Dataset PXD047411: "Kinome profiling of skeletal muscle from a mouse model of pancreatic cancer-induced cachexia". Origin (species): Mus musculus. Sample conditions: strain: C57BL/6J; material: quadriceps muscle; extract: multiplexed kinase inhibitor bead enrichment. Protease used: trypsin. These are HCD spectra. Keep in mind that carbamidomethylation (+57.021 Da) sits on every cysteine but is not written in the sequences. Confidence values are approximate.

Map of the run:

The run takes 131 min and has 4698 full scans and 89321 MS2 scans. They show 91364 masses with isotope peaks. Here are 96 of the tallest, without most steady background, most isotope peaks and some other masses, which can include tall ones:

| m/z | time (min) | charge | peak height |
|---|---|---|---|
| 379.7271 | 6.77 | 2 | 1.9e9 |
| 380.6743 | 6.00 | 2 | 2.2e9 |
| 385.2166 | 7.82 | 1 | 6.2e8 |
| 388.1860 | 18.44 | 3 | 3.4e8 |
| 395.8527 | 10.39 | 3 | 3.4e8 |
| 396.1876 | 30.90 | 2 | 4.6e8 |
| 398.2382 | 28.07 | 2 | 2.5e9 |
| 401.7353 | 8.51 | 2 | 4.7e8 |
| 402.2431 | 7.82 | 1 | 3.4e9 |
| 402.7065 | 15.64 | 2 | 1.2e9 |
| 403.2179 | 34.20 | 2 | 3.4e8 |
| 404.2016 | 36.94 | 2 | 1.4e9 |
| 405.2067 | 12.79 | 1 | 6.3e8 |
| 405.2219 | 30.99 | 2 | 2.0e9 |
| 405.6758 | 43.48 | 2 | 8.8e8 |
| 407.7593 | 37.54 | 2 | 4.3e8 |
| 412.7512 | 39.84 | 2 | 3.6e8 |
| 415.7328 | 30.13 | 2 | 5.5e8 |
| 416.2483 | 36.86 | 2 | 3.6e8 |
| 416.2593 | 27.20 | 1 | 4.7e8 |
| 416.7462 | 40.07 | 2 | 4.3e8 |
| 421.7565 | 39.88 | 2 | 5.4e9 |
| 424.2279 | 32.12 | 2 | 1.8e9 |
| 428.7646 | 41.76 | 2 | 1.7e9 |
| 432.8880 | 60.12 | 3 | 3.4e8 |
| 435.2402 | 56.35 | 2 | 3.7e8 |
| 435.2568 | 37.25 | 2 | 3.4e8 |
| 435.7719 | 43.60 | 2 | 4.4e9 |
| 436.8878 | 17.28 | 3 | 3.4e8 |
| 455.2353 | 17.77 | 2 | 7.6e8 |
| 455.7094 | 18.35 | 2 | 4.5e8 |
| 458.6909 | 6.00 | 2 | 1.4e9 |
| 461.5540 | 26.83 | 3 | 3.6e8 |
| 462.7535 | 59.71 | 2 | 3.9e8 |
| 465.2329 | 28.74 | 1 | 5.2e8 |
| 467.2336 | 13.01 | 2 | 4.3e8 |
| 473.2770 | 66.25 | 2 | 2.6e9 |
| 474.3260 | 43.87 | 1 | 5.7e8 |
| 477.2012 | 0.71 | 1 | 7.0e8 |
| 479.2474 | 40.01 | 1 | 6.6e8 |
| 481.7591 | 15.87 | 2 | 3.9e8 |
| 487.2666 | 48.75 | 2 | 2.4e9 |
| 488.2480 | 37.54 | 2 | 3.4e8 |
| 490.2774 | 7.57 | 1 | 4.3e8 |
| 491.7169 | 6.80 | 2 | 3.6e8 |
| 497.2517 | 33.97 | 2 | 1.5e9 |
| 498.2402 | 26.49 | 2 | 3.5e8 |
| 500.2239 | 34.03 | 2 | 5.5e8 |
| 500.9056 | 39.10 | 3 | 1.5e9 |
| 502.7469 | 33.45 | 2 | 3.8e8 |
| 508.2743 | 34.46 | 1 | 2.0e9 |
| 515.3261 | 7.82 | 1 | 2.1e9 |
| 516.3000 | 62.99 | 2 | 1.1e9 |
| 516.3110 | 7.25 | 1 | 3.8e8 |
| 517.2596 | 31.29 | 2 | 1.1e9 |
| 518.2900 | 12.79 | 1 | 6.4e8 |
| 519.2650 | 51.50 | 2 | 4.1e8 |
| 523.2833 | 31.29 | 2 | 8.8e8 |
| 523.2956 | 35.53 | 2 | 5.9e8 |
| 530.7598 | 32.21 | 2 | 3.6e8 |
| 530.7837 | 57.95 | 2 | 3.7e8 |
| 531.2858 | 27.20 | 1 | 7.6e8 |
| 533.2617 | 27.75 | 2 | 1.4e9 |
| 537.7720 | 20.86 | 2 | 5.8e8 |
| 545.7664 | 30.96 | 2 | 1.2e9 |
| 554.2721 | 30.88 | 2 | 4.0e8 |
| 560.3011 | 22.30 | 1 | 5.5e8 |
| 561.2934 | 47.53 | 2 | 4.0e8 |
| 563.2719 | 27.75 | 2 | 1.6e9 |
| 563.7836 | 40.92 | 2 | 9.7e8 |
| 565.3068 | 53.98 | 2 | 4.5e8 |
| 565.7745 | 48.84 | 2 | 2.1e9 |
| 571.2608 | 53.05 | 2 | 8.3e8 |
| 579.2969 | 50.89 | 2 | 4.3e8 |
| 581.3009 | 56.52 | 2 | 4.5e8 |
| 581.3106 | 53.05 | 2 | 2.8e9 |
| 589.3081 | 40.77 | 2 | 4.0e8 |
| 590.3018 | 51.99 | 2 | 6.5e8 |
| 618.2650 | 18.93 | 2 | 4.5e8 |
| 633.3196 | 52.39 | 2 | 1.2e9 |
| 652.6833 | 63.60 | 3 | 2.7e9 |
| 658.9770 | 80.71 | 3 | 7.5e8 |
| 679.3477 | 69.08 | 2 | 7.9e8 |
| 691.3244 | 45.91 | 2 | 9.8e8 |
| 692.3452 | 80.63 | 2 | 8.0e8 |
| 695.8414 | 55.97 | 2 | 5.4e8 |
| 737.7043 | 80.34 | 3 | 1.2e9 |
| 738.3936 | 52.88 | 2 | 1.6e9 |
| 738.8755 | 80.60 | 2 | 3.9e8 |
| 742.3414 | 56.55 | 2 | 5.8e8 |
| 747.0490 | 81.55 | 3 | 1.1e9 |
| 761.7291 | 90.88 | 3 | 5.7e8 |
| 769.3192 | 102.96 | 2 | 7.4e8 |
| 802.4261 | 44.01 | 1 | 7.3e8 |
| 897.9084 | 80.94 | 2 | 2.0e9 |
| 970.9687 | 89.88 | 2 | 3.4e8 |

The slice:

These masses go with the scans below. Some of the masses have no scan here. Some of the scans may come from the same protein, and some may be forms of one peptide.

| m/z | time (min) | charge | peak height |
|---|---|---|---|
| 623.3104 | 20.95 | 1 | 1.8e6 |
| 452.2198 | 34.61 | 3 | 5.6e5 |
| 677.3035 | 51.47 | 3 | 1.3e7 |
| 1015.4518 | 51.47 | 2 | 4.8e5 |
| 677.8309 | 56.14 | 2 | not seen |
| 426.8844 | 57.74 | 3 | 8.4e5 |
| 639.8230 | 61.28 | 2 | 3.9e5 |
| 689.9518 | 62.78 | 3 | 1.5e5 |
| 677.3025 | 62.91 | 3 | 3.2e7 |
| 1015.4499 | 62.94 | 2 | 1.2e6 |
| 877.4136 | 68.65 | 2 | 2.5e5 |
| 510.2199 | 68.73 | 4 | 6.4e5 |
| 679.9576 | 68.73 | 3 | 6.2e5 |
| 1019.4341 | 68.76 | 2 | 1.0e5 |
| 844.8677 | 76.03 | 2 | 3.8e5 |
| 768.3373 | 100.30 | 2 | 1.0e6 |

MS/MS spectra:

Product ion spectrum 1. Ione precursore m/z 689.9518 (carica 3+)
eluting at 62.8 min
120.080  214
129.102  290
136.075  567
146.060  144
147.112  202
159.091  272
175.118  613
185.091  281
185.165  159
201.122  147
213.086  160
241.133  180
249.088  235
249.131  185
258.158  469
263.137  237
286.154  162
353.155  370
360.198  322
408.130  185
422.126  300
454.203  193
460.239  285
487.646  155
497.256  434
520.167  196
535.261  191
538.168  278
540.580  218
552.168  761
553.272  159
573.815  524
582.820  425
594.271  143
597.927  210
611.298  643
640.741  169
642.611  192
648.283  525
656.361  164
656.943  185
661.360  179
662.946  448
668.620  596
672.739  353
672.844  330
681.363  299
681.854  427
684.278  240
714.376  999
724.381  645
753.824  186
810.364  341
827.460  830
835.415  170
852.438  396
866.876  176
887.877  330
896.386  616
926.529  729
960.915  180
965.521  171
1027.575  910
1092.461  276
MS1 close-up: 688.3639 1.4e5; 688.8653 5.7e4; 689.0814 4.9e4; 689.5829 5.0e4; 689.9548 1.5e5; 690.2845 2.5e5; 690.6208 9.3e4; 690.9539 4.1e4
Best hit: M[+15.9949]EGDLNEMEIQLNHANR plus a calcium ion in place of two protons (+37.947 Da), site not determined (probable)
From: Myosin-4 (Myh4, Q5SX39) (or a close relative)
Fragment matches: y(1) = 175.118; b(2)-64 = 213.086; a(2) = 249.088; y(4)(2+) = 249.131; y(3) = 360.198; y(4) = 497.256; y(5)-17 = 594.271; y(15)(3+) = 597.927; y(5) = 611.298; p-64(3+) = 668.620; p-17(3+) = 684.278; y(6) = 724.381; y(12)(2+) = 753.824; y(13)(2+) = 810.364; y(7)-17 = 835.415; y(7) = 852.438; y(15)-17(2+) = 887.877; y(15)(2+) = 896.386; y(16)(2+) = 960.915; y(8) = 965.521

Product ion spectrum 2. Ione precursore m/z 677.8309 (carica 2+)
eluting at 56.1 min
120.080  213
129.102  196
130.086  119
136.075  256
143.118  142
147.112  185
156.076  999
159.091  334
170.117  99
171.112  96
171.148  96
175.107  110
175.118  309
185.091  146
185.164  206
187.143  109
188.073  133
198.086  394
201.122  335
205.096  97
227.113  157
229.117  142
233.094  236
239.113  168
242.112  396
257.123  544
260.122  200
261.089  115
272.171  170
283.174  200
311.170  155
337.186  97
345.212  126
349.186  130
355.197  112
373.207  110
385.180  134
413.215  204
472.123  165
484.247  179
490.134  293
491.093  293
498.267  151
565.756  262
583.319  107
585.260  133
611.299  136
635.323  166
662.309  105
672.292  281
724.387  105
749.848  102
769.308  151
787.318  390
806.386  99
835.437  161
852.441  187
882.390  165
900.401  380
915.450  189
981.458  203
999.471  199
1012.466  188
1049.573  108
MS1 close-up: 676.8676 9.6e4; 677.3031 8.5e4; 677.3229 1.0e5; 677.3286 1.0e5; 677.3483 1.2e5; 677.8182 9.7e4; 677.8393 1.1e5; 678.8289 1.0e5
Relative to scan 1, the neutral mass is about 713.19 Da lighter. Shared peaks include that scan's y(1), y(5), y(6) and y(7).
Best hit: EMEIQLNHANR (uncertain)
From: Myosin-4 (Myh4, Q5SX39) (or a close relative), if the peptide is right
Fragment matches: y(1) = 175.118; a(2) = 233.094; b(2) = 261.089; y(5) = 611.299; y(6) = 724.387; y(7) = 852.441

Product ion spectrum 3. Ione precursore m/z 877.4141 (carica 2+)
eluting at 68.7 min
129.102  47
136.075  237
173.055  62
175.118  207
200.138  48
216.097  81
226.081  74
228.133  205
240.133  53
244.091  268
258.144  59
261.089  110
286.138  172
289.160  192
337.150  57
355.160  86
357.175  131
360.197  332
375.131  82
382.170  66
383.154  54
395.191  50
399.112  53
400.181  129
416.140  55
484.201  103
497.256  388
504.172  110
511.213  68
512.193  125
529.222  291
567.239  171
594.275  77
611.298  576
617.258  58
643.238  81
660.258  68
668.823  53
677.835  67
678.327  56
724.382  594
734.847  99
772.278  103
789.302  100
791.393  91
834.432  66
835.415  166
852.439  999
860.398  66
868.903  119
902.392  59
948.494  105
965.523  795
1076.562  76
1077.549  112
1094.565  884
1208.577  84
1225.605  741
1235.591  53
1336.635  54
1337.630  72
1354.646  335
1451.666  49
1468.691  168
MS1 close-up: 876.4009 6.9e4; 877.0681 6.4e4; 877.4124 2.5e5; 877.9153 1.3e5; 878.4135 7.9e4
Compared with scan 1, this peptide measures about 314.02 Da lighter. Recurring here: scan 1's y(1), y(3), y(4), y(5), y(6), y(7) and y(8).
Best hit: GDLNEMEIQLNHANR (secure)
From: Myosin-4 (Myh4, Q5SX39) (or a close relative)
Fragment matches: b(2) = 173.055; y(1) = 175.118; internal LN-28 = 200.138; internal NE-28 = 216.097; internal NE-18 = 226.081; internal LN = 228.133; internal NE = 244.091; a(3) = 258.144; internal EM = 261.089; b(3) = 286.138; y(2) = 289.160; internal LNE = 357.175; y(3) = 360.197; internal NEM = 375.131; b(4)-18 = 382.170; b(4)-17 = 383.154; b(4) = 400.181; y(4) = 497.256; internal NEME = 504.172; b(5)-18 = 511.213; b(5)-17 = 512.193; b(5) = 529.222; y(5)-17 = 594.275; y(5) = 611.298; b(6)-17 = 643.238; b(6) = 660.258; y(11)-18(2+) = 668.823; y(6) = 724.382; y(12)(2+) = 734.847; b(7)-17 = 772.278; b(7) = 789.302; y(13)(2+) = 791.393; y(7)-17 = 835.415; y(7) = 852.439; p-17(2+) = 868.903; b(8) = 902.392; y(8)-17 = 948.494; y(8) = 965.523; y(9)-18 = 1076.562; y(9) = 1094.565; y(10)-17 = 1208.577; y(10) = 1225.605; y(11)-18 = 1336.635; y(11)-17 = 1337.630; y(11) = 1354.646; y(12)-17 = 1451.666; y(12) = 1468.691

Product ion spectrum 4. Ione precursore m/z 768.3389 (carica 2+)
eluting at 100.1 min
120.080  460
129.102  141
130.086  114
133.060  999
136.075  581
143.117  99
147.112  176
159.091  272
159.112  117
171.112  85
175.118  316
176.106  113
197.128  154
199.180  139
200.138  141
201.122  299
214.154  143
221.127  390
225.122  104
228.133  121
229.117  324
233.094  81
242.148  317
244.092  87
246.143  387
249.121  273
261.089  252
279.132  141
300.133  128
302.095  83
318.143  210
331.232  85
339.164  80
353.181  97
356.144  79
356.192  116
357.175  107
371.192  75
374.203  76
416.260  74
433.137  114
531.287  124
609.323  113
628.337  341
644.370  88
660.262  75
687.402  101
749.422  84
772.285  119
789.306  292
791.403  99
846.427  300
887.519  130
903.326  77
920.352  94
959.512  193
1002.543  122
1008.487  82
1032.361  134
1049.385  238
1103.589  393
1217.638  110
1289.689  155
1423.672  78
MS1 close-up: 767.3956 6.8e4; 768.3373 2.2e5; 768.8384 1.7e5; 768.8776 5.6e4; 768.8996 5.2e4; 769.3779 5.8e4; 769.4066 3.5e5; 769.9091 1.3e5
Best hit: MEGDLNEMEIQLN (secure)
From: Myosin-4 (Myh4, Q5SX39) (or a close relative)
Fragment matches: y(1) = 133.060; y(2)-18 = 228.133; y(2)-17 = 229.117; a(2) = 233.094; y(2) = 246.143; b(2) = 261.089; internal EGD = 302.095; internal EIQ-18 = 353.181; y(3)-18 = 356.192; y(3)-17 = 357.175; internal EIQ = 371.192; y(3) = 374.203; b(4) = 433.137; b(6) = 660.262; b(7)-17 = 772.285; b(7) = 789.306; b(8)-17 = 903.326; b(8) = 920.352; b(9)-17 = 1032.361; b(9) = 1049.385

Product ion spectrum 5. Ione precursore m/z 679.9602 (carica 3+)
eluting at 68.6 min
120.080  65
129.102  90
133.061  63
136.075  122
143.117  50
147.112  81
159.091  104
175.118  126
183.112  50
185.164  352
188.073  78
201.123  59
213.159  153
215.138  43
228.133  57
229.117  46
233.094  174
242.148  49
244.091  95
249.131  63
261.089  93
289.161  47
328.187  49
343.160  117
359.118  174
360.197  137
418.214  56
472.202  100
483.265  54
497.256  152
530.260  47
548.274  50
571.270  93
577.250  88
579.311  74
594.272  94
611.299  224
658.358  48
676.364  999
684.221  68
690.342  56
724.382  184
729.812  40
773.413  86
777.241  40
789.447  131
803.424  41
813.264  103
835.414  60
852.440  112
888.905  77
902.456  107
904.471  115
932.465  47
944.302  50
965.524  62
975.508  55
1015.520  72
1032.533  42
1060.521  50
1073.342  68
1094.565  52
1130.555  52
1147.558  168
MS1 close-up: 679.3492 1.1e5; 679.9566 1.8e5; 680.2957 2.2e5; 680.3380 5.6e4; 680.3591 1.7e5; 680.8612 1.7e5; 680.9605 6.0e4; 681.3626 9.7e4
Against scan 3, the neutral mass is about 284.05 Da heavier. Recurring here: scan 3's y(2), y(3), y(4), y(5), y(6), y(7), y(8) and y(9). Moved by the same mass: scan 3's b(5) to 813.264 (b(7) here), b(6) to 944.302 (b(8) here), b(7) to 1073.342 (b(9) here).
Best hit: MEGDLNEMEIQLNHANR, carrying an aluminium ion in place of three protons (+23.958 Da) at an undetermined site (probable)
From: Myosin-4 (Myh4, Q5SX39) (or a close relative)
Fragment matches: y(1) = 175.118; a(2) = 233.094; y(4)(2+) = 249.131; b(2) = 261.089; y(2) = 289.161; internal DLN = 343.160; y(3) = 360.197; y(7)-17(2+) = 418.214; y(8)(2+) = 483.265; y(4) = 497.256; y(5)-17 = 594.272; y(5) = 611.299; y(6) = 724.382; b(7) = 813.264; y(7)-17 = 835.414; y(7) = 852.440; b(8) = 944.302; y(8) = 965.524; b(9) = 1073.342; y(9) = 1094.565

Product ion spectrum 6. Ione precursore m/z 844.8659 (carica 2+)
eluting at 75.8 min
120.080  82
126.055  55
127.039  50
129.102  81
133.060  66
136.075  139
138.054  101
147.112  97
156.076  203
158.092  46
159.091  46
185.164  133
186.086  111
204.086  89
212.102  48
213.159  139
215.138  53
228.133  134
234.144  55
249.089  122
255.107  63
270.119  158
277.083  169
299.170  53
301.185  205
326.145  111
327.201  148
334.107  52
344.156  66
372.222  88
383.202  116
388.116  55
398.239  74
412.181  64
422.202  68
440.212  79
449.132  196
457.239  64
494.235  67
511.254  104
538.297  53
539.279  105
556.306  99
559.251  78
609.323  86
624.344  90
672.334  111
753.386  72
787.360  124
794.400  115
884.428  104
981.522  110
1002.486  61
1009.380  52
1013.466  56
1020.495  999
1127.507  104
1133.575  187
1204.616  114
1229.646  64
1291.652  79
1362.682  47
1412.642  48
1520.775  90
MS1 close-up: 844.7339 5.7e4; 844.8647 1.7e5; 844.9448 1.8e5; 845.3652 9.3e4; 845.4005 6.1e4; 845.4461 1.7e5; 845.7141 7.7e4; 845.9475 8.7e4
Best hit: M[+15.9949]EGDLNEMEIQLNH (secure)
From: Myosin-4 (Myh4, Q5SX39) (or a close relative)
Fragment matches: y(1) = 156.076; a(2) = 249.089; y(2) = 270.119; b(2) = 277.083; b(3) = 334.107; y(3) = 383.202; b(4) = 449.132; y(4)-17 = 494.235; y(5) = 624.344; y(6) = 753.386; y(7) = 884.428; y(8) = 1013.466; y(9) = 1127.507; y(12) = 1412.642

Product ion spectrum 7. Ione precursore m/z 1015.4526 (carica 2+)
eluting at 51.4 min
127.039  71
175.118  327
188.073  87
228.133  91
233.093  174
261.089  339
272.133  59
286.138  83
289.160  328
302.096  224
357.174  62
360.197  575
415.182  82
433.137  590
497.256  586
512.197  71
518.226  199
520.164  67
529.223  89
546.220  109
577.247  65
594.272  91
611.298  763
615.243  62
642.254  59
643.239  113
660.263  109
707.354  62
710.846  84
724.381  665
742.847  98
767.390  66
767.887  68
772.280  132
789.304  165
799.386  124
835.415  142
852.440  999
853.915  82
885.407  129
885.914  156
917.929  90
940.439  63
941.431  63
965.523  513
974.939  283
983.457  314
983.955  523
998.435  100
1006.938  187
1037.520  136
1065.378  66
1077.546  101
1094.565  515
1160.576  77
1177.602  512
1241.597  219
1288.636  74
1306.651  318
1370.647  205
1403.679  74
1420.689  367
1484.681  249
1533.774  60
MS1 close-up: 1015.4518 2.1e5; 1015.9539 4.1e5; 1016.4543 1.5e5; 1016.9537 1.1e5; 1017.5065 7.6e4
Relative to scan 1, the neutral mass is about 37.94 Da lighter. The peaks in common include scan 1's y(1), y(3), y(4), y(5), y(6), y(7) and y(8).
Best hit: MEGDLNEM[+15.9949]EIQLNHANR (secure)
From: Myosin-4 (Myh4, Q5SX39) (or a close relative)
Fragment matches: y(1) = 175.118; internal LN = 228.133; a(2) = 233.093; b(2) = 261.089; y(2)-17 = 272.133; internal GDL = 286.138; y(2) = 289.160; internal EGD = 302.096; internal LNE = 357.174; y(3) = 360.197; internal EGDL = 415.182; b(4) = 433.137; y(4) = 497.256; a(5) = 518.226; internal NEM[+15.9949]E = 520.164; b(5) = 546.220; y(5)-17 = 594.272; y(5) = 611.298; b(6)-18 = 642.254; b(6)-17 = 643.239; b(6) = 660.263; y(6)-17 = 707.354; y(12)-64(2+) = 710.846; y(6) = 724.381; y(12)(2+) = 742.847; y(13)-64(2+) = 767.390; y(13)-64(2+) M+1 = 767.887; b(7)-17 = 772.280; b(7) = 789.304; y(13)(2+) = 799.386; y(7)-17 = 835.415; y(7) = 852.440; y(15)(2+) = 885.407; y(15)(2+) M+1 = 885.914; y(8) = 965.523; p-64(2+) = 983.457; p-64(2+) M+1 = 983.955; p-17(2+) = 1006.938; b(9) = 1065.378; y(9)-17 = 1077.546; y(9) = 1094.565; y(10)-64 = 1177.602; y(10) = 1241.597; y(11)-64 = 1306.651; y(11) = 1370.647; y(12)-64 = 1420.689; y(12) = 1484.681; y(13)-64 = 1533.774

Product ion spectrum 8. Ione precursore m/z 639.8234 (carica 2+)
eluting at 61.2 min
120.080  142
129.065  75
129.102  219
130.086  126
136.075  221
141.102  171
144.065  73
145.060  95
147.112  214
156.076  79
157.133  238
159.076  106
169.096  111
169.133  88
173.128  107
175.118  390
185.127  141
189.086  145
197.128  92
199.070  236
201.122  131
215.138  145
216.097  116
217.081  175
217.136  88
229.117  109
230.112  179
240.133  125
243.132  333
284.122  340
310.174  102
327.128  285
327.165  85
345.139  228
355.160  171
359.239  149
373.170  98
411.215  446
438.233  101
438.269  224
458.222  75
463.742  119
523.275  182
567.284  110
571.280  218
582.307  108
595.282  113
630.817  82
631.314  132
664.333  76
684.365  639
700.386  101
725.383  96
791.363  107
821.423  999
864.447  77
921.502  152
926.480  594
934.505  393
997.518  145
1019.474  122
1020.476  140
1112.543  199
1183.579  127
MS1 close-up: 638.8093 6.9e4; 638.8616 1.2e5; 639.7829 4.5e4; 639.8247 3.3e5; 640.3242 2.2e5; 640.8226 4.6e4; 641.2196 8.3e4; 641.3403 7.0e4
Best hit: DTQLHLDD[-18.0106]ALR (uncertain); DTQLHLD[-18.0106]DALR (uncertain)
From: Myosin-4 (Myh4, Q5SX39) (or a close relative)
Fragment matches (first sequence): internal AL-28 = 157.133; y(1) = 175.118; internal AL = 185.127; a(2) = 189.086; b(2)-18 = 199.070; internal LD-28 = 201.122; b(2) = 217.081; internal LD = 229.117; internal TQ = 230.112; b(3)-18 = 327.128; b(3) = 345.139; y(3) = 359.239; y(7)(2+) = 411.215; b(4) = 458.222; y(9)-17(2+) = 523.275; a(5) = 567.284; y(5) = 571.280; y(10)(2+) = 582.307; b(5) = 595.282; p-18(2+) = 630.817; p-17(2+) = 631.314; y(6) = 684.365; y(7) = 821.423; y(8) = 934.505

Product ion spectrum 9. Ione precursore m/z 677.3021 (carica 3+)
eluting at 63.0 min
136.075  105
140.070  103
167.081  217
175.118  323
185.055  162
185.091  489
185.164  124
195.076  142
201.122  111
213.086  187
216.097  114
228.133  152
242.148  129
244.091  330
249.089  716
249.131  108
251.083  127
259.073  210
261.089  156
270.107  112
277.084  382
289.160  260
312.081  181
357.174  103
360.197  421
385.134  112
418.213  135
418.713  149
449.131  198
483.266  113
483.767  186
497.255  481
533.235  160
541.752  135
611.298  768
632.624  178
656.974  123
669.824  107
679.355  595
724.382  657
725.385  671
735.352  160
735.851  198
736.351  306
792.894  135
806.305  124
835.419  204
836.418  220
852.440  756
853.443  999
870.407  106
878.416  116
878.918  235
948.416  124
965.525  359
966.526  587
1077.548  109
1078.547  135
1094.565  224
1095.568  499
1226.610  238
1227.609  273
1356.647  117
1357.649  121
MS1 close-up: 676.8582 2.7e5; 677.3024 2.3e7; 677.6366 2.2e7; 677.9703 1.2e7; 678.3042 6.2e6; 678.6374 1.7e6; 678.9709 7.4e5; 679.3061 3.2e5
Same neutral mass as scan 7, at another charge, but 12 min later. A modification may sit on another residue here, which would move the fragments between the two sites. Recurring here: that scan's y(2), y(3), y(4), y(5), y(6), y(7), y(8) and y(9).
Best hit: M[+15.9949]EGDLNEMEIQLNHANR (probable)
From: Myosin-4 (Myh4, Q5SX39) (or a close relative)
Fragment matches: y(1) = 175.118; b(2)-64 = 213.086; a(2) = 249.089; y(4)(2+) = 249.131; b(2)-18 = 259.073; b(3)-64 = 270.107; b(2) = 277.084; y(2) = 289.160; internal LNE = 357.174; y(3) = 360.197; b(4)-64 = 385.134; y(7)-17(2+) = 418.213; b(4) = 449.131; y(8)(2+) = 483.266; y(4) = 497.255; y(5) = 611.298; y(6) = 724.382; y(7)-17 = 835.419; y(7) = 852.440; y(8) = 965.525; y(9)-17 = 1077.548; y(9)-17 M+1 = 1078.547; y(9) = 1094.565

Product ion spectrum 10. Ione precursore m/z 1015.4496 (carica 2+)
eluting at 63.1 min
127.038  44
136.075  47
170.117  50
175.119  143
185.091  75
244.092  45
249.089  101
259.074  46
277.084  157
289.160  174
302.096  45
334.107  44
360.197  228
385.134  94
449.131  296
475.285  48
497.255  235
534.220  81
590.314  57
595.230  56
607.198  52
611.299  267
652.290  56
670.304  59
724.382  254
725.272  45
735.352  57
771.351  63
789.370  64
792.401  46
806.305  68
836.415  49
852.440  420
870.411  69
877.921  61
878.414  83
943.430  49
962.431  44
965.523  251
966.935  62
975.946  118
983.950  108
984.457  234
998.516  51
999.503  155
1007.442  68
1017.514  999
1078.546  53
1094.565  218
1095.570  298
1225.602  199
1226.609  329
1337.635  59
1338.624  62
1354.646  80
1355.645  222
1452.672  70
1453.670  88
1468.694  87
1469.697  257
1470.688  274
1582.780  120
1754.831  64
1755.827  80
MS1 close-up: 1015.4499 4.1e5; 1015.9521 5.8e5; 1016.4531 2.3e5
The same neutral mass as scan 9, in a different charge state and at about the same time. The peaks in common include that scan's y(2), y(3), y(4), y(5), y(6), y(7), y(8) and y(9).
Best hit: M[+15.9949]EGDLNEMEIQLNHANR (secure)
From: Myosin-4 (Myh4, Q5SX39) (or a close relative)
Fragment matches: y(1) = 175.119; a(2) = 249.089; b(2)-18 = 259.074; b(2) = 277.084; y(2) = 289.160; internal EGD = 302.096; b(3) = 334.107; y(3) = 360.197; b(4)-64 = 385.134; b(4) = 449.131; y(4) = 497.255; y(5) = 611.299; y(6) = 724.382; y(7) = 852.440; y(8) = 965.523; y(9) = 1094.565; y(10) = 1225.602; y(11) = 1354.646; y(12) = 1468.694

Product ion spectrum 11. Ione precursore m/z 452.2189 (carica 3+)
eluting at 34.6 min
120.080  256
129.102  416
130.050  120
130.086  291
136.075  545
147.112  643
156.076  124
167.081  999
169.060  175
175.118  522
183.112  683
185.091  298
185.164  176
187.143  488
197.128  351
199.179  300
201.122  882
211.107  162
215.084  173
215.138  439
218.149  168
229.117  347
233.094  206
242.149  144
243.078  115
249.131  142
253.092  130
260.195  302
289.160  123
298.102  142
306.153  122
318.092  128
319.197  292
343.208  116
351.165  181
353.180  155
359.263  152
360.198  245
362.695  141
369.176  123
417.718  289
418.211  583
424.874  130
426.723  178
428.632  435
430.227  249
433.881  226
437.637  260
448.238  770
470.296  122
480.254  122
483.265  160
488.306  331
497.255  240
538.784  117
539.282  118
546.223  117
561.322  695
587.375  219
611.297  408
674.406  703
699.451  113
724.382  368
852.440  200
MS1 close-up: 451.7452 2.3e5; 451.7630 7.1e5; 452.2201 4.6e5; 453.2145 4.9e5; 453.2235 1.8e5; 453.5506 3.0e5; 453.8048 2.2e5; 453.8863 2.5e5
Compared with scan 3, this peptide measures about 399.18 Da lighter. Recurring here: scan 3's y(1), y(2), y(3), y(4), y(5), y(6) and y(7).
Best hit: EMEIQLNHANR (secure)
From: Myosin-4 (Myh4, Q5SX39) (or a close relative)
Fragment matches: y(1) = 175.118; a(2) = 233.094; b(2)-18 = 243.078; y(4)(2+) = 249.131; y(2) = 289.160; y(5)(2+) = 306.153; y(3) = 360.198; y(6)(2+) = 362.695; y(7)-17(2+) = 418.211; y(7)(2+) = 426.723; y(8)(2+) = 483.265; y(4) = 497.255; y(9)-18(2+) = 538.784; y(9)-18(2+) M+1 = 539.282; y(5) = 611.297; y(6) = 724.382; y(7) = 852.440

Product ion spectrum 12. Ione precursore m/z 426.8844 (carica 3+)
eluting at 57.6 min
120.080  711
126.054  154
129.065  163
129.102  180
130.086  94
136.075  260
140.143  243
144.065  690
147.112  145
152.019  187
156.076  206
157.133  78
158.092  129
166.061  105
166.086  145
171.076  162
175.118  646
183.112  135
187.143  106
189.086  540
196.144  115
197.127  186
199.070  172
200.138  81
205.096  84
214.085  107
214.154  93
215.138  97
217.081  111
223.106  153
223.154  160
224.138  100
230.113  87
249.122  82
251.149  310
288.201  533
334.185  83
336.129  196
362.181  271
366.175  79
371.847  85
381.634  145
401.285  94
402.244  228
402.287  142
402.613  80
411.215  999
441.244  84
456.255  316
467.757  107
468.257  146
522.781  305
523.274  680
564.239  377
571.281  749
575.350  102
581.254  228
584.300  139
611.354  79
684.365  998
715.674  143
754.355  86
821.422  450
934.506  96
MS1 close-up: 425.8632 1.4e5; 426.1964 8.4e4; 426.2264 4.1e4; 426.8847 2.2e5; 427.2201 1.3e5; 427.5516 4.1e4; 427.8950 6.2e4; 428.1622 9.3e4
Best hit: DTQLHLDD[-18.0106]ALR (favoured); DTQLHLD[-18.0106]DALR (outside chance)
From: Myosin-4 (Myh4, Q5SX39) (or a close relative)
Fragment matches (first sequence): y(1)-17 = 158.092; y(1) = 175.118; a(2) = 189.086; b(2)-18 = 199.070; b(2) = 217.081; internal LH-28 = 223.154; internal TQ = 230.113; internal LH = 251.149; y(2) = 288.201; internal HLD = 366.175; y(7)(2+) = 411.215; y(4) = 456.255; y(8)(2+) = 467.757; y(9)-18(2+) = 522.781; y(9)-17(2+) = 523.274; y(5) = 571.281; y(6) = 684.365; y(7) = 821.422; y(8) = 934.506

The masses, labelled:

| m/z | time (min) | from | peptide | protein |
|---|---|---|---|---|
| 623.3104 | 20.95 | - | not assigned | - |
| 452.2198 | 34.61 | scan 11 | EMEIQLNHANR | Myh4 (or a close relative) |
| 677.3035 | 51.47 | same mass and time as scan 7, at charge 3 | MEGDLNEM[+15.9949]EIQLNHANR | Myh4 (or a close relative) |
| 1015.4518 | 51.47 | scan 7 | MEGDLNEM[+15.9949]EIQLNHANR | Myh4 (or a close relative) |
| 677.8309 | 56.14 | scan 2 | EMEIQLNHANR (uncertain) | Myh4 (or a close relative), if the peptide is right |
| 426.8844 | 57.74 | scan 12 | DTQLHLDD[-18.0106]ALR (site uncertain) | Myh4 (or a close relative) |
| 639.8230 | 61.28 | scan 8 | DTQLHLDD[-18.0106]ALR (site uncertain) | Myh4 (or a close relative) |
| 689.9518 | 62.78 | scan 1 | M[+15.9949]EGDLNEMEIQLNHANR + a calcium ion in place of two protons (+37.947 Da) (site open) | Myh4 (or a close relative) |
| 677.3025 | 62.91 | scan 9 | M[+15.9949]EGDLNEMEIQLNHANR | Myh4 (or a close relative) |
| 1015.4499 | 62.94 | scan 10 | M[+15.9949]EGDLNEMEIQLNHANR | Myh4 (or a close relative) |
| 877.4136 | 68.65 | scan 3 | GDLNEMEIQLNHANR | Myh4 (or a close relative) |
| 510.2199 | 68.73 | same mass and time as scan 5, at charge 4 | MEGDLNEMEIQLNHANR, carrying an aluminium ion in place of three protons (+23.958 Da) at an undetermined site | Myh4 (or a close relative) |
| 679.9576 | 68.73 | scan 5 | MEGDLNEMEIQLNHANR with an aluminium ion in place of three protons (+23.958 Da); the site is not settled | Myh4 (or a close relative) |
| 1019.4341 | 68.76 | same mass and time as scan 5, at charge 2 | MEGDLNEMEIQLNHANR + an aluminium ion in place of three protons (+23.958 Da) (site open) | Myh4 (or a close relative) |
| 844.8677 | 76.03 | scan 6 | M[+15.9949]EGDLNEMEIQLNH | Myh4 (or a close relative) |
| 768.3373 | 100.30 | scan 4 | MEGDLNEMEIQLN | Myh4 (or a close relative) |

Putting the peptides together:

- Scans 1, 3, 4, 5, 6, 7, 8, 9, 10, 11 and 12: 6 peptides of Myosin-4 (Myh4, Q5SX39). These scans cover residues 1622-1638 and 1656-1666 of its 1939 residues. Each could also come from a close relative. Scan 2 may belong here too.